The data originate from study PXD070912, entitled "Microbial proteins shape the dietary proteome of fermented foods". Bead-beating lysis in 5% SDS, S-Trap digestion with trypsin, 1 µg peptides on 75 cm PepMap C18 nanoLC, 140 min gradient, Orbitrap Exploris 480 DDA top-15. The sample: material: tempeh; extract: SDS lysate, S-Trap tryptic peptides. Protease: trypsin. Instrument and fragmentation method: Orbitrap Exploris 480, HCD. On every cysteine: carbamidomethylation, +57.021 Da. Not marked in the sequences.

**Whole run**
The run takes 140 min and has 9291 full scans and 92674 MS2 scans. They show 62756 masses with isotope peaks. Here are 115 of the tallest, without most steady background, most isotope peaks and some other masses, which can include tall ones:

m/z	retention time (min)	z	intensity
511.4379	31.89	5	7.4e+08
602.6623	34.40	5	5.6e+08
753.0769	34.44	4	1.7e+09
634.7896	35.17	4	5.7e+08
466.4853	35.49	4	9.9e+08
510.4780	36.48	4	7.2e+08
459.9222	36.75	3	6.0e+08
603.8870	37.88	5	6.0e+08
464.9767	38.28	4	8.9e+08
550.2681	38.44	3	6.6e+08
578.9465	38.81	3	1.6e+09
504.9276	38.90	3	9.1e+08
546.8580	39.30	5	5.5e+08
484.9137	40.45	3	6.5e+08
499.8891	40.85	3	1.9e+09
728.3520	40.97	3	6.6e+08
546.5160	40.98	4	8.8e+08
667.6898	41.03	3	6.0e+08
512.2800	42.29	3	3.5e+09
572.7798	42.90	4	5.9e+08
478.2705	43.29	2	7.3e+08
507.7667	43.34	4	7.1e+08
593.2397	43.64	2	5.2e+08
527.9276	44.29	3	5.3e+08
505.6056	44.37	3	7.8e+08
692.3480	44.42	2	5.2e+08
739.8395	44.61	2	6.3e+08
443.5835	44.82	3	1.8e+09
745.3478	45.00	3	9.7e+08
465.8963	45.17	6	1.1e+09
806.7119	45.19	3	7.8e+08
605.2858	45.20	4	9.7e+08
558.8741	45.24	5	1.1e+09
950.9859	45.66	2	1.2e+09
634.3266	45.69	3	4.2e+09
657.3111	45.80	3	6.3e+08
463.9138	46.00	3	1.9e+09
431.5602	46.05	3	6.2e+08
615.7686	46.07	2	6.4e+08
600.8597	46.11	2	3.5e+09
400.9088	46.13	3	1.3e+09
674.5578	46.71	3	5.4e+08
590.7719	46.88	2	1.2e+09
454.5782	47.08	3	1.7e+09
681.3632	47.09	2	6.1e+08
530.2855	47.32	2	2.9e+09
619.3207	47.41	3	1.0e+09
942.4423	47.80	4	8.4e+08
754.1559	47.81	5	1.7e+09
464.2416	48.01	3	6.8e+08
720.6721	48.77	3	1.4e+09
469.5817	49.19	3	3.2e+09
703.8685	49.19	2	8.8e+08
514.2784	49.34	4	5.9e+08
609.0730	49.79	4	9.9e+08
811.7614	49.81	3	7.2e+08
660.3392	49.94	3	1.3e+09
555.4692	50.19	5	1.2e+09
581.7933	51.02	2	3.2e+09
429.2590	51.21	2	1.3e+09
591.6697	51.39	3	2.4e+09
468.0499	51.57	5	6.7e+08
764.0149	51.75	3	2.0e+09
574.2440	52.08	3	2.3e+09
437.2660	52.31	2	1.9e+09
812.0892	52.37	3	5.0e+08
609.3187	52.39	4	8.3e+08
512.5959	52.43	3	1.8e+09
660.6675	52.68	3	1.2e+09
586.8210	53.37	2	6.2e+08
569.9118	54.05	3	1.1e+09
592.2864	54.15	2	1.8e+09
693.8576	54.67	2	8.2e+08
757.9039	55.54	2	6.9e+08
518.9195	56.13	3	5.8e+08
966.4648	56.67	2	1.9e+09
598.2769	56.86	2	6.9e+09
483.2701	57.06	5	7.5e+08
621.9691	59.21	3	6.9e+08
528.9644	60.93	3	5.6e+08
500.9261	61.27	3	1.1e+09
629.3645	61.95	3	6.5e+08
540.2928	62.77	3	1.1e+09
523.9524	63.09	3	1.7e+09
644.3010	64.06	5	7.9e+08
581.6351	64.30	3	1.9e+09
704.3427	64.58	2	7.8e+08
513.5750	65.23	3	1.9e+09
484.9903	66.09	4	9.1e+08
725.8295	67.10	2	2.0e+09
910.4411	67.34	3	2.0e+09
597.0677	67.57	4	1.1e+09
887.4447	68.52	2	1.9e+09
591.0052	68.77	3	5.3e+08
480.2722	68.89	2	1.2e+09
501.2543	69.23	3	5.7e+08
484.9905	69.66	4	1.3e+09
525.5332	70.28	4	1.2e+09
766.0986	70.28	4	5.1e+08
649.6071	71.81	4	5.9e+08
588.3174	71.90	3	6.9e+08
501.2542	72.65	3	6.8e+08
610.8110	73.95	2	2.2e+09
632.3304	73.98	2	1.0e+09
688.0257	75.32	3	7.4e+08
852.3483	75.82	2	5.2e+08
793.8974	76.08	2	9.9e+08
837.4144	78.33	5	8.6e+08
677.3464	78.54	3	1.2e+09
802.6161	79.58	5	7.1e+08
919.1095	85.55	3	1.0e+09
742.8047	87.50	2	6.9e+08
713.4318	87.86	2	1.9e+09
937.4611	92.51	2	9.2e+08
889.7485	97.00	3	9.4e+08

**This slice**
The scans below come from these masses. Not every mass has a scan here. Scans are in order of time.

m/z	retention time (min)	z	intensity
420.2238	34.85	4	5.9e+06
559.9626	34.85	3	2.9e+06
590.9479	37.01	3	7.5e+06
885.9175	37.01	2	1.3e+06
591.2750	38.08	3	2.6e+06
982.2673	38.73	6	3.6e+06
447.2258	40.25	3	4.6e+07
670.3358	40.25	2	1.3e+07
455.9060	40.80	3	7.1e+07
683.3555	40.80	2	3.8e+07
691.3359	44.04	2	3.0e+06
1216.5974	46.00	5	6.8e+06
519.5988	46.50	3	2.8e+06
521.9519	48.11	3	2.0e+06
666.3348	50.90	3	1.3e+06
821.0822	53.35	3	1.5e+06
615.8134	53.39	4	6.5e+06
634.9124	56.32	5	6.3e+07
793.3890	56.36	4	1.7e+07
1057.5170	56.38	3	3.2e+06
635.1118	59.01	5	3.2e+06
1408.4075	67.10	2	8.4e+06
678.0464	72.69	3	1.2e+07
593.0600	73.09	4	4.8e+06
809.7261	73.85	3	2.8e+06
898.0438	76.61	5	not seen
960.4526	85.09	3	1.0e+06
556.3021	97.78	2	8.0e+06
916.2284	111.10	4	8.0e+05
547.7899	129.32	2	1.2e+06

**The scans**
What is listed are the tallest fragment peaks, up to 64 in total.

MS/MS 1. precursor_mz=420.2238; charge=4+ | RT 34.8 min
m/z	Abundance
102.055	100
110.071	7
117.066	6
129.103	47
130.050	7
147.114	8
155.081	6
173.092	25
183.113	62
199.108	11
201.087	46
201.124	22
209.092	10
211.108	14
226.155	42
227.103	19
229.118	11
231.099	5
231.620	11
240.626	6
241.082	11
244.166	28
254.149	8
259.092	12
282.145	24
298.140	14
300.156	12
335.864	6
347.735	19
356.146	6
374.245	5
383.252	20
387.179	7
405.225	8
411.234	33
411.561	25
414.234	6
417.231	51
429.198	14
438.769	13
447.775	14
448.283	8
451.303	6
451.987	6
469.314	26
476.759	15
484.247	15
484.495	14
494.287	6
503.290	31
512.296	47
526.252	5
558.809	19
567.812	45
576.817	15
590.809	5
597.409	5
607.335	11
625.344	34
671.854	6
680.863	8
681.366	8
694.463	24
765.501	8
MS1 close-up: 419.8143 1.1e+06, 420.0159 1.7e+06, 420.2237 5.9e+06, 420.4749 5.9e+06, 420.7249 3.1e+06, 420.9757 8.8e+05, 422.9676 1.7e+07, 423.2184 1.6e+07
Annotated peaks:
102.055,a1
129.103,y1-H2O
147.114,y1
173.092,internal AE-CO
199.108,internal EP-CO
201.087,internal AE
201.124,a2
209.092,internal EP-H2O
211.108,b2-H2O
226.155,y2-H2O
227.103,internal EP
229.118,b2
231.099,internal EE-CO
241.082,internal EE-H2O
244.166,y2
259.092,internal EE
282.145,b3-H2O
298.140,internal AEP
300.156,b3
347.735,y6^2
356.146,internal EPE
383.252,y7^2
417.231,y11^3
429.198,b4
438.769,y8-H2O^2
447.775,y8^2
451.303,y4-H2O
469.314,y4
503.290,y9-H2O^2
512.296,y9^2
526.252,b5
567.812,y10-H2O^2
576.817,y10^2
597.409,y5
625.344,y11^2
680.863,y12-H2O^2
681.366,y12-H2O^2+i
694.463,y6
765.501,y7
Plausible peptides: {"EVAEPEEEAPKPKPK": 0.99}

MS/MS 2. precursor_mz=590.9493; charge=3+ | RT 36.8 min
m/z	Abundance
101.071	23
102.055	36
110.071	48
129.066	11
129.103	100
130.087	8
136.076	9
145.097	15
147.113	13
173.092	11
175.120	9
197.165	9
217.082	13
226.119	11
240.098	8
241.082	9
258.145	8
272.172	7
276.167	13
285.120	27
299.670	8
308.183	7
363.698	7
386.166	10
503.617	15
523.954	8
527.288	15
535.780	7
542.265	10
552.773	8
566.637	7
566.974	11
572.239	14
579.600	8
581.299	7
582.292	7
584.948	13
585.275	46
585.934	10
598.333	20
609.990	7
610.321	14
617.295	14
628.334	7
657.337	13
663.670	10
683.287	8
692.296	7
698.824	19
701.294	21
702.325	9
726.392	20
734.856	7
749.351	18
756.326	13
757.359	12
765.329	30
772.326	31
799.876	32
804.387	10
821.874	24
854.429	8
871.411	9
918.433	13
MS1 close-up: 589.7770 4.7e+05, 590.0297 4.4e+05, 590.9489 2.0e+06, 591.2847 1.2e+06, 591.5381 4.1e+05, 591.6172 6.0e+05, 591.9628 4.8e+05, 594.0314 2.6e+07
Annotated peaks:
102.055,imm. E
136.076,imm. Y
145.097,a2
173.092,b2
175.120,y1
276.167,y2
552.773,y10^2
584.948,precursor-H2O^3
585.275,precursor-NH3^3
617.295,y11^2
657.337,y5-H2O
698.824,y12^2
749.351,y13^2
799.876,y14^2
918.433,y8
Plausible peptides: {"TATTYESVEGGENRTR": 0.99}

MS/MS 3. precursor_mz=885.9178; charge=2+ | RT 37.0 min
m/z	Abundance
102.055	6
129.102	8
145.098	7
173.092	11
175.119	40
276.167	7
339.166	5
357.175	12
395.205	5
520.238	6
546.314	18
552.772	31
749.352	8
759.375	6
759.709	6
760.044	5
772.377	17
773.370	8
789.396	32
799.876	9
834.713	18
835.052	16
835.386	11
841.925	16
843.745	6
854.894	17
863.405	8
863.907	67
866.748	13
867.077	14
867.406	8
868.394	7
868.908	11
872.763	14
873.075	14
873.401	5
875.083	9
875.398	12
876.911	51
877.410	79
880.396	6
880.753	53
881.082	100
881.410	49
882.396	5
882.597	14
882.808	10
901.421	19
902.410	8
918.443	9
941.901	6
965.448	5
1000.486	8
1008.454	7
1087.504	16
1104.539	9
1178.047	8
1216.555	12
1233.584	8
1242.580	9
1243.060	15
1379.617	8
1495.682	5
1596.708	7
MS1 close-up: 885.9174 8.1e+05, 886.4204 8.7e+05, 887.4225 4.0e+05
Same neutral mass as scan 2, at another charge and at about the same time. The peaks in common include that scan's b2, y1, y2, y8, y10^2, y13^2 and y14^2.
Annotated peaks:
102.055,imm. E
145.098,a2
173.092,b2
175.119,y1
276.167,y2
357.175,b4-H2O
520.238,b5-H2O
546.314,y4
552.772,y10^2
749.352,y13^2
772.377,y7-NH3
789.396,y7
799.876,y14^2
835.386,y15^2
876.911,precursor-H2O^2
877.410,precursor-NH3^2
901.421,y8-NH3
918.443,y8
1000.486,y9-NH3
1087.504,y10-NH3
1104.539,y10
1216.555,y11-NH3
1233.584,y11
1379.617,y12-NH3
1495.682,b14
1596.708,b15
Plausible peptides: {"TATTYESVEGGENRTR": 0.99}

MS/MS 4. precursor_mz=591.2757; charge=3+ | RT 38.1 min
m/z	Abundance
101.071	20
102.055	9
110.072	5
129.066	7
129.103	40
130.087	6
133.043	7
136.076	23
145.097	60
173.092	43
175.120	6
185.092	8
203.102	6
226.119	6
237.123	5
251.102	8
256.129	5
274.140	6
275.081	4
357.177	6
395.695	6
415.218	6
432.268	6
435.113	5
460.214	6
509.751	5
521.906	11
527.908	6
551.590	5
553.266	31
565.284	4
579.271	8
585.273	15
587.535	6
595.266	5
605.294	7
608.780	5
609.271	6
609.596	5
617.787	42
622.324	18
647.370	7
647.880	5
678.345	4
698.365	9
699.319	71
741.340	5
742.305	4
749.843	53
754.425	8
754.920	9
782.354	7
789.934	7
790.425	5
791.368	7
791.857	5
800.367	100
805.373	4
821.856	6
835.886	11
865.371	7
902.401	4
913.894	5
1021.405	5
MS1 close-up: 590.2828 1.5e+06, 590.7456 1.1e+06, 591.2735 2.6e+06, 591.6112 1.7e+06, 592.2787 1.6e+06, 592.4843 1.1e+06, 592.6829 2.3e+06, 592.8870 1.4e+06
Relative to scan 2, this peptide measures about 0.98 Da heavier. Shared peaks include that scan's b2 and y1. Moved by the same mass, divided by the ion's charge: that scan's y10^2 to 553.266, y11^2 to 617.787, y12^2 to 699.319, y13^2 to 749.843, y14^2 to 800.367.
Annotated peaks:
102.055,imm. E
136.076,imm. Y
145.097,a2
173.092,b2
175.120,y1
185.092,internal TT-H2O
203.102,internal TT
256.129,b3-H2O
274.140,b3
357.177,b4-H2O
395.695,y7^2
432.268,y3
460.214,y8^2
509.751,y9^2
553.266,y10^2
585.273,precursor-H2O^3
608.780,y11-H2O^2
609.271,y11-NH3^2
617.787,y11^2
699.319,y12^2
749.843,y13^2
791.368,y14-H2O^2
791.857,y14-NH3^2
800.367,y14^2
835.886,y15^2
902.401,y8-NH3
Plausible peptides: {"TATTYESVEGGEN(deam)RTR": 0.95}

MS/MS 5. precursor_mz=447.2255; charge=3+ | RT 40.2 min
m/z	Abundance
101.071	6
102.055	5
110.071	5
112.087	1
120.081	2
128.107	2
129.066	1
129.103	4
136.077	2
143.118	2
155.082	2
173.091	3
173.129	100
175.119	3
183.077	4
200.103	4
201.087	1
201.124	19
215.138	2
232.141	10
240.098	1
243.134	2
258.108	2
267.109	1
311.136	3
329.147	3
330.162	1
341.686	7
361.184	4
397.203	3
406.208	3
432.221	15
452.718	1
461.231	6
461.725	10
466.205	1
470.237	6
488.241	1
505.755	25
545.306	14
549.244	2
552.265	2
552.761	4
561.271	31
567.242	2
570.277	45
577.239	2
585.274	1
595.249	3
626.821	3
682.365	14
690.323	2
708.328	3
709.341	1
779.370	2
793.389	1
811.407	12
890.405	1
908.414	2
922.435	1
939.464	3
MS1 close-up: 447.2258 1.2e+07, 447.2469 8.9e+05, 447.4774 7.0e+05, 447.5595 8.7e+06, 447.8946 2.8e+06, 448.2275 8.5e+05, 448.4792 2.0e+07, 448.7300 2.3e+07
Annotated peaks:
101.071,imm. Q
102.055,imm. E
110.071,imm. H
112.087,imm. R-NH3
173.091,internal EA-CO
173.129,a2
175.119,y1
183.077,internal EA-H2O
200.103,internal AQ
201.087,internal EA
201.124,b2
215.138,internal LE-CO
232.141,y2
240.098,internal QE-H2O
243.134,internal LE
258.108,internal QE
267.109,internal EH
311.136,internal EAQ-H2O
329.147,internal EAQ
341.686,y6^2
361.184,y3
397.203,y7-H2O^2
406.208,y7^2
432.221,y4
461.231,y8-H2O^2
461.725,y8-NH3^2
466.205,internal AQEH
470.237,y8^2
505.755,y9^2
545.306,y5
561.271,y10-H2O^2
570.277,y10^2
626.821,y11^2
682.365,y6
793.389,y7-H2O
811.407,y7
922.435,y8-NH3
939.464,y8
Plausible peptides: {"SLEAQEHLAEGR": 0.99}

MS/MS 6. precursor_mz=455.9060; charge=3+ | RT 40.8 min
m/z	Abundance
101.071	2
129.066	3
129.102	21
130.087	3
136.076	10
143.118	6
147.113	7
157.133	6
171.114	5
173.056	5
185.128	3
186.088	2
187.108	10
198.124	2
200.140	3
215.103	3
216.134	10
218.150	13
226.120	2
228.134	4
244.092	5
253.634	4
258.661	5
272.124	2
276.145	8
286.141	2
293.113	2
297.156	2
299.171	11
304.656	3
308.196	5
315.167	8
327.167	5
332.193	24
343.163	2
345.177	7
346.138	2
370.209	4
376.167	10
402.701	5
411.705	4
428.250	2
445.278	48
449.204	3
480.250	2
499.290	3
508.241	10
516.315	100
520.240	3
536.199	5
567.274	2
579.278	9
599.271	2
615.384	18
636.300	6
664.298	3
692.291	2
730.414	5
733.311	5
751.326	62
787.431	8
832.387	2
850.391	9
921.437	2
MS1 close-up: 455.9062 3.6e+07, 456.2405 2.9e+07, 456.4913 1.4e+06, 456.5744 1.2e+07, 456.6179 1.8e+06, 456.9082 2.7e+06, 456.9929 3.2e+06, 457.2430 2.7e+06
Annotated peaks:
101.071,internal AG-CO
129.066,internal AG
129.102,y1-H2O
130.087,y1-NH3
136.076,imm. Y
143.118,internal VA-CO
147.113,y1
157.133,internal AL-CO
171.114,internal VA
173.056,internal GD
185.128,internal AL
186.088,internal NA
187.108,internal DV-CO
198.124,b2-H2O
200.140,y2-H2O
215.103,internal DV
216.134,b2
218.150,y2
228.134,internal LN
244.092,internal AGD
258.661,y5^2
272.124,internal GDV
286.141,internal DVA
293.113,internal EY
299.171,internal ALN
308.196,y6^2
315.167,y3-NH3
327.167,b3-H2O
332.193,y3
343.163,internal AGDV
345.177,b3
370.209,internal ALNA
376.167,b7^2
428.250,y4-NH3
445.278,y4
480.250,a4
499.290,y5-NH3
508.241,b4
516.315,y5
567.274,y11-NH3^2
579.278,b5
615.384,y6
636.300,b6
730.414,y7
733.311,b7-H2O
751.326,b7
787.431,y8
832.387,b8-H2O
850.391,b8
921.437,b9
Plausible peptides: {"SKEYAGDVALNAK": 0.99}

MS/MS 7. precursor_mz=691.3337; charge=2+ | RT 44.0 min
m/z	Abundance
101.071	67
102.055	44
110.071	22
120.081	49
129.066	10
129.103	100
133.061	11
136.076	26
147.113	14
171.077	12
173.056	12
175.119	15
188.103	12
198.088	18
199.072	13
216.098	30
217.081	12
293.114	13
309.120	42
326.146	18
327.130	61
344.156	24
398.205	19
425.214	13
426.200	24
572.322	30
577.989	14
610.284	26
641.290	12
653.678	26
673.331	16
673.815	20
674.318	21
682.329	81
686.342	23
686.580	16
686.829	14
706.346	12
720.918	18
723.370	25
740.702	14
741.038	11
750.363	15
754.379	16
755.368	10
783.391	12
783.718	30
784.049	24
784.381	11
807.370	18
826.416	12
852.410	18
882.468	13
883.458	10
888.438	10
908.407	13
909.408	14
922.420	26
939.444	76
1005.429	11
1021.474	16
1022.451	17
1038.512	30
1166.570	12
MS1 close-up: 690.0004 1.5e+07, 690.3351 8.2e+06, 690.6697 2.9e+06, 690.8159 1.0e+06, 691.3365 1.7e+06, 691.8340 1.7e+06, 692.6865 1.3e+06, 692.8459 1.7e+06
Annotated peaks:
101.071,a1
102.055,imm. E
133.061,y1
136.076,imm. Y
173.056,y2-NH3
188.103,a2
198.088,b2-H2O
199.072,b2-NH3
216.098,b2
217.081,internal SE
293.114,internal YE
326.146,b3-H2O
327.130,b3-NH3
344.156,b3
425.214,b4-H2O
426.200,b4-NH3
610.284,y5
641.290,b6-H2O
682.329,precursor-H2O^2
706.346,y6-NH3
723.370,y6
754.379,b7-H2O
852.410,y7
882.468,b8-H2O
883.458,b8-NH3
922.420,y8-NH3
939.444,y8
1038.512,y9
1166.570,y10
Plausible peptides: {"QSQVSELKYEGN": 0.99}

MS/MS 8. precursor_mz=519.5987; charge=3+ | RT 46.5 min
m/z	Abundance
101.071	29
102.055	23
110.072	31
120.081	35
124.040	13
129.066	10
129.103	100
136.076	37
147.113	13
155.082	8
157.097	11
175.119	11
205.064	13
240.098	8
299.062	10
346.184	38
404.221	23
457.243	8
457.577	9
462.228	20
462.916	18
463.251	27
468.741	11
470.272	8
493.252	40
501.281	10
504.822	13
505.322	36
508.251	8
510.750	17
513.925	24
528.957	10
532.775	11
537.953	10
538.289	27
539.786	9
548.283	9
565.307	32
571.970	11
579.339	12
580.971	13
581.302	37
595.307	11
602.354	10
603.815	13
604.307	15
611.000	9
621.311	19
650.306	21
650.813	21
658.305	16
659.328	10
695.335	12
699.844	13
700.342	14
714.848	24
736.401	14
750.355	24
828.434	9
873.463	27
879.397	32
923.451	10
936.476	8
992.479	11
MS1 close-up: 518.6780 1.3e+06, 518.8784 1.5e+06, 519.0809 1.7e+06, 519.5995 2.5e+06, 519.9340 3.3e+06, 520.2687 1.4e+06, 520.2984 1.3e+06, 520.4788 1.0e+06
Annotated peaks:
101.071,imm. Q
102.055,imm. E
110.072,imm. H
120.081,imm. F
175.119,y1
346.184,y4
404.221,b7^2
468.741,b8^2
493.252,y5
513.925,precursor-NH3^3
532.775,b9^2
548.283,b5-NH3
565.307,b5
621.311,y6
658.305,y12^2
714.848,y13^2
750.355,y7
879.397,y8
936.476,b8
992.479,y9
Plausible peptides: {"KLDAHIEEQFGGGR": 0.99}

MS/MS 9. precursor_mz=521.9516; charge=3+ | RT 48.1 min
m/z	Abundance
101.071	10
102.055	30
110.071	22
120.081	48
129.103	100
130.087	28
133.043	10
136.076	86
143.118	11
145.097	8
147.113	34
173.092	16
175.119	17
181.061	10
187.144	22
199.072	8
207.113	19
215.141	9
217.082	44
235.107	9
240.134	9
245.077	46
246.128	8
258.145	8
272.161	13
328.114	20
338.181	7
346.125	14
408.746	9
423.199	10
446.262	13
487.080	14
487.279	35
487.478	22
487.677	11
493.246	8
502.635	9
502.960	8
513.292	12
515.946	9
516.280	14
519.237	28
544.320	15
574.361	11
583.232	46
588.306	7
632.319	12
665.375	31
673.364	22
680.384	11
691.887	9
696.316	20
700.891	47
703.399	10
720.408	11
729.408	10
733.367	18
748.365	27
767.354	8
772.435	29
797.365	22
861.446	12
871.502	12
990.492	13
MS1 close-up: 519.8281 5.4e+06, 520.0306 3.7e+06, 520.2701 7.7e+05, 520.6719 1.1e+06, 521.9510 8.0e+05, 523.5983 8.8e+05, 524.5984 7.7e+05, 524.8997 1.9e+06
Annotated peaks:
102.055,imm. E
129.103,y1-H2O
130.087,y1-NH3
136.076,imm. Y
147.113,y1
207.113,a2
235.107,b2
258.145,y2-H2O
408.746,y7^2
446.262,y4
515.946,precursor-H2O^3
516.280,precursor-NH3^3
574.361,y5
588.306,b10^2
665.375,y11^2
691.887,y12-H2O^2
700.891,y12^2
703.399,y6
748.365,b6
861.446,b7
990.492,b8
Plausible peptides: {"YAIREDIEKGIEK": 0.99}

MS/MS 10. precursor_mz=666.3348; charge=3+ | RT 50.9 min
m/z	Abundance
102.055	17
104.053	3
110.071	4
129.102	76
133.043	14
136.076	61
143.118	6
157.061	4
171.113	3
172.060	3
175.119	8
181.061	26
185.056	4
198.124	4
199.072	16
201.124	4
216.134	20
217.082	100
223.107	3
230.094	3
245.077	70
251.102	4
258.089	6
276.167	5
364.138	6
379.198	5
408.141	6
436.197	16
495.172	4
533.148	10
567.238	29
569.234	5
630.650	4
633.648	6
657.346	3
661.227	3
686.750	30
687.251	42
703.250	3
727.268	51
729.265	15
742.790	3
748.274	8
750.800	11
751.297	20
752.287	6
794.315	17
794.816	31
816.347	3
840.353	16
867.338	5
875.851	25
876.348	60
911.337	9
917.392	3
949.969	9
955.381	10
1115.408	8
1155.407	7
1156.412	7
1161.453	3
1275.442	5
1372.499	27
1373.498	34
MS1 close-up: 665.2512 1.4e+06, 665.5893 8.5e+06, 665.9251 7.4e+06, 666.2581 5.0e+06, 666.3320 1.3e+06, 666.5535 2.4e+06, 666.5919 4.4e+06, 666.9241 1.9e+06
Annotated peaks: no assignments
Plausible peptides: no peptide assigned

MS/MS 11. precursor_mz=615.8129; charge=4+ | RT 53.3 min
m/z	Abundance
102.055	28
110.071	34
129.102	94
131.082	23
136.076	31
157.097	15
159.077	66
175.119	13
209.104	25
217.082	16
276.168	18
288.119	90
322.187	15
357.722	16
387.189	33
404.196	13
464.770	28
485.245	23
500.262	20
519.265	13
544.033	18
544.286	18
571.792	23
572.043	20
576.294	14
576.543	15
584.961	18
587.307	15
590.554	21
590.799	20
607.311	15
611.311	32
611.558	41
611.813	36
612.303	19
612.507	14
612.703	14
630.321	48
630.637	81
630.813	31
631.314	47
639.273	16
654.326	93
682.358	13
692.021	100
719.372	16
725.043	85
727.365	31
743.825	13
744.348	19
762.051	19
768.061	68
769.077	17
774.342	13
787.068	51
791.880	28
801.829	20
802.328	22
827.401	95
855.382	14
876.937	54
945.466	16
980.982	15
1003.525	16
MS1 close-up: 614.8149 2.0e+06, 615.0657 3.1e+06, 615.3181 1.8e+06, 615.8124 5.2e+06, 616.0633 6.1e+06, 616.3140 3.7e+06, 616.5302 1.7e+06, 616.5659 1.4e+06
Annotated peaks:
102.055,imm. E
110.071,imm. H
131.082,a2
159.077,b2
175.119,y1
209.104,internal AH
217.082,internal SE
288.119,b3
322.187,internal IAH
357.722,y7^2
387.189,b4
464.770,y9^2
485.245,y14^3
544.033,y21^4
544.286,y21^4+i
576.294,y22^4
576.543,y22^4+i
584.961,y17^3
590.554,y23^4
611.311,precursor-H2O^4
611.558,precursor-NH3^4
611.813,precursor-NH3^4+i
630.321,y12^2
654.326,y19^3
692.021,y20^3
725.043,y21^3
727.365,y14^2
768.061,y22^3
787.068,y23^3
791.880,y15^2
827.401,y16^2
876.937,y17^2
945.466,y18^2
980.982,y19^2
Plausible peptides: {"TGEVIAHVAEGHSEDVDRAVAAAR": 0.99}

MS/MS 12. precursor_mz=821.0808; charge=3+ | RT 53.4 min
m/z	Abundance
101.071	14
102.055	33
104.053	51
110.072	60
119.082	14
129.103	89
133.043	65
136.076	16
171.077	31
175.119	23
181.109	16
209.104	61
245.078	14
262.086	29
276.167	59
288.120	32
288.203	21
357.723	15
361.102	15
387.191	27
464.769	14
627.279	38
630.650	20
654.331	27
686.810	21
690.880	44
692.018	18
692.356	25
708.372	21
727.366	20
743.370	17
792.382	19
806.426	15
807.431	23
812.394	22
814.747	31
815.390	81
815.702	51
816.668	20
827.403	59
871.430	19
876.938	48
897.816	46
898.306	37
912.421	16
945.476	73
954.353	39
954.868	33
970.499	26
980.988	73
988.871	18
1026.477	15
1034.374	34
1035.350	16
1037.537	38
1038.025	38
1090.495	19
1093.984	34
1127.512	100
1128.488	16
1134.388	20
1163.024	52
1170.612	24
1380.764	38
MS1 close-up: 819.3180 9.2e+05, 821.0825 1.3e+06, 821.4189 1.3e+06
Annotated peaks:
102.055,imm. E
110.072,imm. H
175.119,y1
288.120,b3
357.723,y7^2
387.191,b4
464.769,y9^2
708.372,b7
727.366,y14^2
807.431,b8
814.747,precursor-H2O^3
827.403,y16^2
876.938,y17^2
945.476,y18^2
980.988,y19^2
1037.537,y20^2
Plausible peptides: {"TGEVIAHVAEGHSEDVDRAVAAAR via the M+1 peak": 0.90}

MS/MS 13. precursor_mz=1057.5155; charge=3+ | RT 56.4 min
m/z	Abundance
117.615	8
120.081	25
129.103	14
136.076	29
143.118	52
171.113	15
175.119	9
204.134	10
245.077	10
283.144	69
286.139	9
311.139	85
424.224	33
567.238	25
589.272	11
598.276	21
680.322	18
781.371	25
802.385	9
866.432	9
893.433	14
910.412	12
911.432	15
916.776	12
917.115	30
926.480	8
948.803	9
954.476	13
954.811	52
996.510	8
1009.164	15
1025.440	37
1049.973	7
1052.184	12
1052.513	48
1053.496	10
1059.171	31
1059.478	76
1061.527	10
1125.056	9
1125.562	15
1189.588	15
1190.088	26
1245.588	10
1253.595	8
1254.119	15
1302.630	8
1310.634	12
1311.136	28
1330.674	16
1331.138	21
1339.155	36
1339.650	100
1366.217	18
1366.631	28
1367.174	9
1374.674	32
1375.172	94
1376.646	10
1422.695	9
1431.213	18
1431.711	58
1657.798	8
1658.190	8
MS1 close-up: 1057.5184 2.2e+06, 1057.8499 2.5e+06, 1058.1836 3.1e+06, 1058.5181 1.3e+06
Annotated peaks:
120.081,imm. F
129.103,y1-H2O
136.076,imm. Y
204.134,y2
283.144,a2
311.139,b2
424.224,b3
926.480,y9
Plausible peptides: {"FYLAGNQEQEFLKYQQEQGGHQSQKGK": 0.60}

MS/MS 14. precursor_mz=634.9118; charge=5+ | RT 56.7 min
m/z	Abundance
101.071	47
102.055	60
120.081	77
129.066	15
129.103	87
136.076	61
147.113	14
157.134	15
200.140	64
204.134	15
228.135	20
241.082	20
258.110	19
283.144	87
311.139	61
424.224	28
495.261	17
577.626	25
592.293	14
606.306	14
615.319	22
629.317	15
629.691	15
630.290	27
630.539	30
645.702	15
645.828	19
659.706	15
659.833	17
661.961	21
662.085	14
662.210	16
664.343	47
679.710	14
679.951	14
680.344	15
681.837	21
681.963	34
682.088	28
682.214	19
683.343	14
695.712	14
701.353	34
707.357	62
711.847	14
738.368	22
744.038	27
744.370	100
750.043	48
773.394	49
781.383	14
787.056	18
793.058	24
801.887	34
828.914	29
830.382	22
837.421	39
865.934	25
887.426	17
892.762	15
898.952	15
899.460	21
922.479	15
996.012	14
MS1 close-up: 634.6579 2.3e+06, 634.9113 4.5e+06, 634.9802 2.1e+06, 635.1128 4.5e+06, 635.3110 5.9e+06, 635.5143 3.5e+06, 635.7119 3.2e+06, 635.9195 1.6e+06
Annotated peaks:
101.071,imm. Q
102.055,imm. E
120.081,imm. F
129.103,y1-H2O
136.076,imm. Y
147.113,y1
204.134,y2
283.144,a2
311.139,b2
424.224,b3
495.261,b4
577.626,y15^3
592.293,y11^2
615.319,y16^3
664.343,y17^3
707.357,y18^3
711.847,y13-NH3^2
750.043,y19^3
793.058,y20^3
801.887,y14^2
865.934,y15^2
892.762,y23^3
922.479,y16^2
996.012,y17^2
Plausible peptides: {"FYLAGNQEQEFLKYQQEQGGHQSQKGK": 0.99}

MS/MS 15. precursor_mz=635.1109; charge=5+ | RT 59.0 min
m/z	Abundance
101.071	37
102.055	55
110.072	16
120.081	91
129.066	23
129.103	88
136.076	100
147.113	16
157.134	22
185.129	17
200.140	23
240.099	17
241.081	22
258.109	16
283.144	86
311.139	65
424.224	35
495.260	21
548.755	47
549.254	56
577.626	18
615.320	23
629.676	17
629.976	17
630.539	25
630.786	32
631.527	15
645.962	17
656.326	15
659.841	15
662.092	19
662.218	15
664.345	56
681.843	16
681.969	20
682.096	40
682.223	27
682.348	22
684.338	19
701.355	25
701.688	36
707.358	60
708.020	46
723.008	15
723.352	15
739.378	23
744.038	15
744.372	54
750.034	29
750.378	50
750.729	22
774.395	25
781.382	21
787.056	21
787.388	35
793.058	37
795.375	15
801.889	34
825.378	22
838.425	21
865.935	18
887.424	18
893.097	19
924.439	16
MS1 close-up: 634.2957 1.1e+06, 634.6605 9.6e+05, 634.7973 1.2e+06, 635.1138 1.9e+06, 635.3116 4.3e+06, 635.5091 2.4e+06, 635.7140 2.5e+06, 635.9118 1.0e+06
Annotated peaks:
101.071,imm. Q
102.055,imm. E
110.072,imm. H
120.081,imm. F
129.103,y1-H2O
136.076,imm. Y
147.113,y1
283.144,a2
311.139,b2
424.224,b3
495.260,b4
577.626,y15^3
615.320,y16^3
656.326,y12^2
664.345,y17^3
707.358,y18^3
793.058,y20^3
795.375,b7
801.889,y14^2
865.935,y15^2
893.097,y23^3
Plausible peptides: {"FYLAGN(deam)QEQEFLKYQQEQGGHQSQKGK": 0.45, "FYLAGNQEQEFLKYQQEQGGHQSQKGK via the M+1 peak": 0.20, "FYLAGNQ(deam)EQEFLKYQQEQGGHQSQKGK": 0.20, "FYLAGNQEQ(deam)EFLKYQQEQGGHQSQKGK": 0.05}

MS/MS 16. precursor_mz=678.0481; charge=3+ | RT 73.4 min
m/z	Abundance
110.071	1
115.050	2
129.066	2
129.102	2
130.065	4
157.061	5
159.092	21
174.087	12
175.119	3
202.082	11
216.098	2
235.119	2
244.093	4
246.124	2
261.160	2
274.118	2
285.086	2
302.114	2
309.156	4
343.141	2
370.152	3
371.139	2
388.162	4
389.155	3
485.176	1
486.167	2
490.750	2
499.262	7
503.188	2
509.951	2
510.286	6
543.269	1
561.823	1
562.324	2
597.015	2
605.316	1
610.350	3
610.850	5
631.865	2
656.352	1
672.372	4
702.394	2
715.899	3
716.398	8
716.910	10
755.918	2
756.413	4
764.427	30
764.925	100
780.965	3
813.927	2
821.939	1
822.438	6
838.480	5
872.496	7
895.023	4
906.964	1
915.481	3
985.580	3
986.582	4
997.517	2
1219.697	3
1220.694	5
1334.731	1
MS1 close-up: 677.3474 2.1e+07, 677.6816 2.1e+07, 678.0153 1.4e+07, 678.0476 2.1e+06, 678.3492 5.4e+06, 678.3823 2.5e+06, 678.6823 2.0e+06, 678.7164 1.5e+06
Annotated peaks:
175.119,y1
216.098,a2
244.093,b2
597.015,y16^3
631.865,y11^2
672.372,precursor-NH3^3
780.965,y14^2
838.480,y15^2
895.023,y16^2
Plausible peptides: {"NELDKGIGTIISSPYRIR": 0.85}

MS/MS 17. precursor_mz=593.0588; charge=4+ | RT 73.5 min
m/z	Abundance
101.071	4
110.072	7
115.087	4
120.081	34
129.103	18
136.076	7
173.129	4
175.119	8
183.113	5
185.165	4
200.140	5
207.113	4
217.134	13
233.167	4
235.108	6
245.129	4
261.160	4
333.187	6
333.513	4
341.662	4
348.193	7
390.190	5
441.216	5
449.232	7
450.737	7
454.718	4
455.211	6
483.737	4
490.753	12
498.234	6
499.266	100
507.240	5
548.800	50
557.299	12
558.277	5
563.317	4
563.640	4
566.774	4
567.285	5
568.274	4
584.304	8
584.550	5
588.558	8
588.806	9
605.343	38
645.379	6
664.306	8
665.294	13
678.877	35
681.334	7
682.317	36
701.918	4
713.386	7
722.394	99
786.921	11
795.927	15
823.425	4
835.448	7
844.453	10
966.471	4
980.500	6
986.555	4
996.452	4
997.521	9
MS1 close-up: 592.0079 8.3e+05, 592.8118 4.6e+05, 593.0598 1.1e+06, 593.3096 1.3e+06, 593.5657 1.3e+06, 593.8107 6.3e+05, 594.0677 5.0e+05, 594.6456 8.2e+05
Annotated peaks: no assignments
Plausible peptides: none found

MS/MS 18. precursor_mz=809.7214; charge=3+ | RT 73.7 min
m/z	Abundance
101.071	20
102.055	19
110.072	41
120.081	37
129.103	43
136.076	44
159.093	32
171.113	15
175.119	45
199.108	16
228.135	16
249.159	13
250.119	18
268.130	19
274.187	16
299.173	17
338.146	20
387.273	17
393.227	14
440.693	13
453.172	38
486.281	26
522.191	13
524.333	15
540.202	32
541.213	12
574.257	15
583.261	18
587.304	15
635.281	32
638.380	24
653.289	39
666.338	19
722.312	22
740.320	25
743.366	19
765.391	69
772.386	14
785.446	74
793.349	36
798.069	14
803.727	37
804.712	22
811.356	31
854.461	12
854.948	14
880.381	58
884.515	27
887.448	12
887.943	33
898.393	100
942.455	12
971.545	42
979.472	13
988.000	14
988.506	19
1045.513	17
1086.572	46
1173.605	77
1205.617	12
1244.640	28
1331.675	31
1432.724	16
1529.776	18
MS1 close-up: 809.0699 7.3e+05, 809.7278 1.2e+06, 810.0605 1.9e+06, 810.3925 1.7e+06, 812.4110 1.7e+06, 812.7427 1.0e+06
Annotated peaks:
110.072,imm. H
120.081,imm. F
171.113,internal PT-CO
175.119,y1
199.108,internal PT
274.187,y2
338.146,b3
387.273,y3
393.227,y6^2
440.693,b9-H2O^2
453.172,b4
486.281,y8^2
522.191,b5-H2O
524.333,y4
540.202,b5
583.261,b12-H2O^2
587.304,y10^2
635.281,b6-H2O
638.380,y5
653.289,b6
666.338,y12^2
722.312,b7-H2O
740.320,b7
765.391,y14^2
785.446,y6
793.349,b8-H2O
803.727,precursor-H2O^3
811.356,b8
880.381,b9-H2O
884.515,y7
887.943,y17^2
898.393,b9
971.545,y8
988.000,y19^2
988.506,y19^2+i
1045.513,y20^2
1086.572,y9
1173.605,y10
1244.640,y11
1331.675,y12
1432.724,y13
1529.776,y14
Plausible peptides: {"(ac)-ASHDSISASPTSASDSVFNHLVR": 0.99}

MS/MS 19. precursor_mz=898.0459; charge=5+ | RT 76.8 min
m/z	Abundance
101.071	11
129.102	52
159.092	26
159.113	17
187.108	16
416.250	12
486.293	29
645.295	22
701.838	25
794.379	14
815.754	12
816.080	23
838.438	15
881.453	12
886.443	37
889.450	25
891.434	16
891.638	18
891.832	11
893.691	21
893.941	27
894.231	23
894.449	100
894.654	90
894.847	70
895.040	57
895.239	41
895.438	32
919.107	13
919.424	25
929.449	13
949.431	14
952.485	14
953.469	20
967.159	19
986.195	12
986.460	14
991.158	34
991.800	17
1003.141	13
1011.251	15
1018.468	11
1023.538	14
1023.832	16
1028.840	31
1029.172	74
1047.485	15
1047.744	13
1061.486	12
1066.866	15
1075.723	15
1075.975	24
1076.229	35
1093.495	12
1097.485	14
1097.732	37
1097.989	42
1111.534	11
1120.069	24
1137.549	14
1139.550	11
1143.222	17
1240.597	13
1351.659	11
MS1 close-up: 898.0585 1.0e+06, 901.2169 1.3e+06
Annotated peaks: no assignments
Plausible peptides: no confident match

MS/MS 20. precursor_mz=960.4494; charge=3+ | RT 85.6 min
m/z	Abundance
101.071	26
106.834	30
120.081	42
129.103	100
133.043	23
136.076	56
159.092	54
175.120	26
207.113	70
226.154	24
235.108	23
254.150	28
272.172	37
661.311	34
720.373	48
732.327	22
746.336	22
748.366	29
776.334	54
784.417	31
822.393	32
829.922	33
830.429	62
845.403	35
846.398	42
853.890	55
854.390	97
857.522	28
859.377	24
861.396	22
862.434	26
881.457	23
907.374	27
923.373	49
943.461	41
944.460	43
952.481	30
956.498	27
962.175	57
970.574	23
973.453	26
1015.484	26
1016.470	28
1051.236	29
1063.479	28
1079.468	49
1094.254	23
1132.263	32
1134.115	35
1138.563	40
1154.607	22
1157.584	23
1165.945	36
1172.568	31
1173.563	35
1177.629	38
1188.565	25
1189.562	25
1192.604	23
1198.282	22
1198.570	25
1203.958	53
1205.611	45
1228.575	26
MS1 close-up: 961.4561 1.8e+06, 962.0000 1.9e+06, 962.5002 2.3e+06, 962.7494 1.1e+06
Annotated peaks:
101.071,imm. Q
120.081,imm. F
133.043,imm. C(cam)
175.120,y1
272.172,y2
746.336,b7
845.403,b8
854.390,y16^2
973.453,b9
1172.568,b11
1173.563,b11+i
1189.562,y22^2
Plausible peptides: {"ISGEDLMVQAQPGVTCFGVMNGGMQPR": 0.40}

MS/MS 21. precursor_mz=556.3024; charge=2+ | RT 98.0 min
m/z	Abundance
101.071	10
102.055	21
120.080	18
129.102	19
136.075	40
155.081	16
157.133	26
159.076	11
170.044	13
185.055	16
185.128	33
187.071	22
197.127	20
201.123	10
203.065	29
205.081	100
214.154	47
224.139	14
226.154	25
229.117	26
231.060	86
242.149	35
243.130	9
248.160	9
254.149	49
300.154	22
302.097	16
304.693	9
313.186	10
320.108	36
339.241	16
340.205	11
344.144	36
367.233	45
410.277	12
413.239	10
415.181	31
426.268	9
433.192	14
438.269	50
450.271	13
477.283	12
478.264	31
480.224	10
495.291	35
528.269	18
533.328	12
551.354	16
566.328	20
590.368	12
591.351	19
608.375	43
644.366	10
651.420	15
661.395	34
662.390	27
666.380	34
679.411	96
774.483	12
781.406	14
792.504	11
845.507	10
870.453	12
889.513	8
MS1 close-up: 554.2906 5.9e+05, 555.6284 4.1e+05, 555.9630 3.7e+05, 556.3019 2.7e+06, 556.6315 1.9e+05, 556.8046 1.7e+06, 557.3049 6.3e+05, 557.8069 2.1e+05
Annotated peaks:
101.071,a1
155.081,internal PG
157.133,internal LA-CO
185.128,internal LA
187.071,y2-H2O
201.123,internal LD-CO
203.065,internal DD-CO
205.081,y2
214.154,a2
224.139,b2-H2O
229.117,internal LD
231.060,internal DD
242.149,b2
254.149,internal PGV
300.154,internal ALD
302.097,y3-H2O
320.108,y3
344.144,internal LDD
367.233,internal LPGV
413.239,internal LALD
415.181,y4-H2O
433.192,y4
438.269,internal PGVLA
477.283,b5-H2O
478.264,b5-NH3
495.291,b5
551.354,internal PGVLAL
590.368,b6-H2O
591.351,b6-NH3
608.375,b6
651.420,a7
661.395,b7-H2O
662.390,b7-NH3
679.411,b7
774.483,b8-H2O
870.453,y9
889.513,b9-H2O
Plausible peptides: {"QLPGVLALDDA": 0.99}

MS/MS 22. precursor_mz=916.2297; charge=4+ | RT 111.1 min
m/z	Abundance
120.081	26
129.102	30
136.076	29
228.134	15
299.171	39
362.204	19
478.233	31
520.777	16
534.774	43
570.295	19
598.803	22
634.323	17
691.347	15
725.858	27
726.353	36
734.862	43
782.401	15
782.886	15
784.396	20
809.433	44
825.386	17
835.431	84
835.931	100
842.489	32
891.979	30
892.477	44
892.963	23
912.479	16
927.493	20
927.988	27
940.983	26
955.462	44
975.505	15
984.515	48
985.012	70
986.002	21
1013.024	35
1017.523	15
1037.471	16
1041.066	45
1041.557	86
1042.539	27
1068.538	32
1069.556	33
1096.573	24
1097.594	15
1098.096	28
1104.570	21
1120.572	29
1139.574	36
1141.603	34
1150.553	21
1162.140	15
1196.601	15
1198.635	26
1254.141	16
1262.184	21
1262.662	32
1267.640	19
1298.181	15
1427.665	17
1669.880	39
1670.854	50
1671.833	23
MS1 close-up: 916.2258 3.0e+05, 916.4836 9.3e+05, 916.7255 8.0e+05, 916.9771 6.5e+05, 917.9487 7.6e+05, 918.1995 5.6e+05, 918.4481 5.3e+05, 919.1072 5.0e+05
Annotated peaks:
120.081,imm. F
228.134,internal NL
299.171,internal NLA
362.204,y3
478.233,b9^2
534.774,b10^2
570.295,b11^2
598.803,b12^2
634.323,b13^2
691.347,b14^2
725.858,b15-H2O^2
726.353,b15-NH3^2
734.862,b15^2
782.401,b16-H2O^2
782.886,b16-NH3^2
784.396,b7
835.431,y14^2
835.931,y14^2+i
891.979,y15^2
892.477,y15^2+i
927.493,y16^2
927.988,y16^2+i
955.462,b9
975.505,y17-H2O^2
984.515,y17^2
985.012,y17^2+i
1041.066,y18^2
1068.538,b10
1097.594,y19^2
1098.096,y19^2+i
1139.574,b11
1196.601,b12
1198.635,y10-NH3
1267.640,b13
Plausible peptides: {"TNDRPSIGNLAGANSLLNALPEEVIQHTFNLKSQ": 0.90}

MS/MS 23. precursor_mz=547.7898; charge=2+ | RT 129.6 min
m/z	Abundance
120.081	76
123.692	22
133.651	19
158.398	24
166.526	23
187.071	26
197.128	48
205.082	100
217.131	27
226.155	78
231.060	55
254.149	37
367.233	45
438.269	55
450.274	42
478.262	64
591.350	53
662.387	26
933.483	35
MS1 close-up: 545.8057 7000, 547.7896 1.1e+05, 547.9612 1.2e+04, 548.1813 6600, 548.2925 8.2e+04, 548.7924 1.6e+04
Relative to scan 21, the neutral mass is about 17.03 Da lighter. Recurring here: scan 21's y2. Moved by the same mass: that scan's b5 to 478.262, b6 to 591.350, b7 to 662.387.
Annotated peaks:
187.071,y2-H2O
197.128,a2
205.082,y2
254.149,internal PGV
367.233,internal LPGV
438.269,internal PGVLA
450.274,a5
478.262,b5
591.350,b6
662.387,b7
Plausible peptides: {"(pyro)-QLPGVLALDDA": 0.90}

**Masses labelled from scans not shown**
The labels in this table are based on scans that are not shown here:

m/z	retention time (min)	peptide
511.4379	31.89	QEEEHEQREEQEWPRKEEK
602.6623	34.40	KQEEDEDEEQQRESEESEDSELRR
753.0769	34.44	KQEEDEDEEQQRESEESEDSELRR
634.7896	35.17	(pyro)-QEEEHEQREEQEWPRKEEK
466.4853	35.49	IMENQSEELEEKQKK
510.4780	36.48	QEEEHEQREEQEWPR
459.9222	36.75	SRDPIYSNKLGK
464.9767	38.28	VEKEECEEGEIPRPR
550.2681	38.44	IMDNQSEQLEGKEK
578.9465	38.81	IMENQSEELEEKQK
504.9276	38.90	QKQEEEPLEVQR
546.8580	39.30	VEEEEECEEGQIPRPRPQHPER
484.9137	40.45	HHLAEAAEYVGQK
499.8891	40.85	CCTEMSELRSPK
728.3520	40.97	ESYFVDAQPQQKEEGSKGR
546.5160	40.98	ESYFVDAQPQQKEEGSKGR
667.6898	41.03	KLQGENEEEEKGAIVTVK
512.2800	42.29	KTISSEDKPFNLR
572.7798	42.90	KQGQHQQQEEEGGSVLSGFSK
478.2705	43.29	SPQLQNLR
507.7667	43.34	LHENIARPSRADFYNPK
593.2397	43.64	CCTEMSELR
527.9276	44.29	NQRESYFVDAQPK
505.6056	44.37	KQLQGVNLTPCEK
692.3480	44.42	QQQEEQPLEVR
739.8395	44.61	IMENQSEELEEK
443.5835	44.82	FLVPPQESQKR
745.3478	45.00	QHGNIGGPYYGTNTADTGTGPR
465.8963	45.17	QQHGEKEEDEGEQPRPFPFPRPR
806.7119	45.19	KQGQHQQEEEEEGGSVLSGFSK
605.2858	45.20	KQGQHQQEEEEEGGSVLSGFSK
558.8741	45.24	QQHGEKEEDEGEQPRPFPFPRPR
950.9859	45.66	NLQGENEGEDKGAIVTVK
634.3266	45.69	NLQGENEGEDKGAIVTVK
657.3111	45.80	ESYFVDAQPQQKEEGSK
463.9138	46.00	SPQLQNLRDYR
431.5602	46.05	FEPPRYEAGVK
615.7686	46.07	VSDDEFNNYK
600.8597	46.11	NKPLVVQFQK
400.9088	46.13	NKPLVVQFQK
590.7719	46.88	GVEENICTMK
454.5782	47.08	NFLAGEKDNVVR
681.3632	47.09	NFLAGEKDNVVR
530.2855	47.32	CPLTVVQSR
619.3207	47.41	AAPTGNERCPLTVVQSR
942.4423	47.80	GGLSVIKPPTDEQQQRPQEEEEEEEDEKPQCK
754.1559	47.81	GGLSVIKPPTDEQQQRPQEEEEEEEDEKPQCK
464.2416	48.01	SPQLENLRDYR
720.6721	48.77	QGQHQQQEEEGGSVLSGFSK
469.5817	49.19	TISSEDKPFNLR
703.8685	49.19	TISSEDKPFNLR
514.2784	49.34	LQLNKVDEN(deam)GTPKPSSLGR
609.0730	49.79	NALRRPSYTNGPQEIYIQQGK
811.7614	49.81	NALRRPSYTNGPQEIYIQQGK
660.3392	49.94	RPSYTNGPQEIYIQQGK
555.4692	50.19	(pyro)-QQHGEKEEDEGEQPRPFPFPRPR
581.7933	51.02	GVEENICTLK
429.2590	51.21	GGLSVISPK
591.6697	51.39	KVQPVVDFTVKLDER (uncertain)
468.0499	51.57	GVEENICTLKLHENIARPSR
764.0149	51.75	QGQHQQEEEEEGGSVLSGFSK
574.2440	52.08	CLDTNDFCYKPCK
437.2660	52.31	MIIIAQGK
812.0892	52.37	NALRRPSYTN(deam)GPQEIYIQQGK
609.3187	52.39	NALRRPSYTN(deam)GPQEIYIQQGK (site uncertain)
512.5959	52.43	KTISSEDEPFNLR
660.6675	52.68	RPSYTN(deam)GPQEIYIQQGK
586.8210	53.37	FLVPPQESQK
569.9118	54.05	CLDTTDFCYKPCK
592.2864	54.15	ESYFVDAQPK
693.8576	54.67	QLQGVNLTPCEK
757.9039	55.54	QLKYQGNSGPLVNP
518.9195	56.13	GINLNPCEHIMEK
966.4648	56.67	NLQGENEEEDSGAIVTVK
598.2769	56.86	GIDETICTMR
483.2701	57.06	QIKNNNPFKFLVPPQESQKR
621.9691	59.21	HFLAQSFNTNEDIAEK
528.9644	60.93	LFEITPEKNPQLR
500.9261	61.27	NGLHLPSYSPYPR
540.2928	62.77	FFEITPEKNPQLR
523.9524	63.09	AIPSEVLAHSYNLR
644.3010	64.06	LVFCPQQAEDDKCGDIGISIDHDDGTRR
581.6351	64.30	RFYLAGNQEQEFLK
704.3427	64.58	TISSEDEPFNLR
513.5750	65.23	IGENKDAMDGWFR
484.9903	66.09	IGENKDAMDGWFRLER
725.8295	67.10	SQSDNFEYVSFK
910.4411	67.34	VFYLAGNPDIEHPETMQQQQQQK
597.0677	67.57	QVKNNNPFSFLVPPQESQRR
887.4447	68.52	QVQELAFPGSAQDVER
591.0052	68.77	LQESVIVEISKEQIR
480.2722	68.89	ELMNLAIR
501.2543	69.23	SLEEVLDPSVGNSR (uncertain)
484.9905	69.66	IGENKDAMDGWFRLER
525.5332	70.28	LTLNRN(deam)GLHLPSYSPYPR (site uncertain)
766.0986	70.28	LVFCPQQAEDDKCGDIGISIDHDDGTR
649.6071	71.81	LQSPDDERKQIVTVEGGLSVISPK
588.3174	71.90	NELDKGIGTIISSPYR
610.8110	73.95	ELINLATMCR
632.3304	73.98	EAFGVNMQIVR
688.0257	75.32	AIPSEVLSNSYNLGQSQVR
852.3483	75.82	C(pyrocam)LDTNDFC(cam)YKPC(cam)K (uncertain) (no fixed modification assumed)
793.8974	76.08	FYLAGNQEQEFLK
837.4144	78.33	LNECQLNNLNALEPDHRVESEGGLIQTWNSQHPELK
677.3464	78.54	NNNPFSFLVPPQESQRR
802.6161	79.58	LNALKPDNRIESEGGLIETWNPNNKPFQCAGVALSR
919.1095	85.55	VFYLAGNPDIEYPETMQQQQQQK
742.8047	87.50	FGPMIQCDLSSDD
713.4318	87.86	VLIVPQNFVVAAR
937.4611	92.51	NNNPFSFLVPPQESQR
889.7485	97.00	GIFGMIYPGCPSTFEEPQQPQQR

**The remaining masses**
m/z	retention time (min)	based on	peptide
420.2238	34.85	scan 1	EVAEPEEEAPKPKPK
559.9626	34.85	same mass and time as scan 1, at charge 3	EVAEPEEEAPKPKPK
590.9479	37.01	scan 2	TATTYESVEGGENRTR
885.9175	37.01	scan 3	TATTYESVEGGENRTR
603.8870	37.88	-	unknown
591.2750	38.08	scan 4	TATTYESVEGGEN(deam)RTR
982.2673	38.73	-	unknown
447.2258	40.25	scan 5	SLEAQEHLAEGR
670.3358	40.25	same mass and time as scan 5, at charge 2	SLEAQEHLAEGR
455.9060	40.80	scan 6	SKEYAGDVALNAK
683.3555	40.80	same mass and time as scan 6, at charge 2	SKEYAGDVALNAK
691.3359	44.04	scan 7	QSQVSELKYEGN
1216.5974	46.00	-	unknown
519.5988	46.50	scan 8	KLDAHIEEQFGGGR
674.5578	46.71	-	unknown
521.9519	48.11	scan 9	YAIREDIEKGIEK
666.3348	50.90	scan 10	unknown
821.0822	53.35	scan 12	TGEVIAHVAEGHSEDVDRAVAAAR via the M+1 peak
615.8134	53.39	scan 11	TGEVIAHVAEGHSEDVDRAVAAAR
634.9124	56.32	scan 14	FYLAGNQEQEFLKYQQEQGGHQSQKGK
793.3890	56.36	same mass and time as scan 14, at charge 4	FYLAGNQEQEFLKYQQEQGGHQSQKGK
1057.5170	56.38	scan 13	FYLAGNQEQEFLKYQQEQGGHQSQKGK (uncertain)
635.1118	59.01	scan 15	FYLAGN(deam)QEQEFLKYQQEQGGHQSQKGK (modification uncertain)
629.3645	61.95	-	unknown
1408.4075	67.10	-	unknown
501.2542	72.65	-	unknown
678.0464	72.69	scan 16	NELDKGIGTIISSPYRIR
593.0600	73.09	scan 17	unknown
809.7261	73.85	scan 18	(ac)-ASHDSISASPTSASDSVFNHLVR
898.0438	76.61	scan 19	unknown
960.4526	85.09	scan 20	ISGEDLMVQAQPGVTCFGVMNGGMQPR (only a guess)
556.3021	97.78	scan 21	QLPGVLALDDA
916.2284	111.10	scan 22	TNDRPSIGNLAGANSLLNALPEEVIQHTFNLKSQ
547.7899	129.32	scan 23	(pyro)-QLPGVLALDDA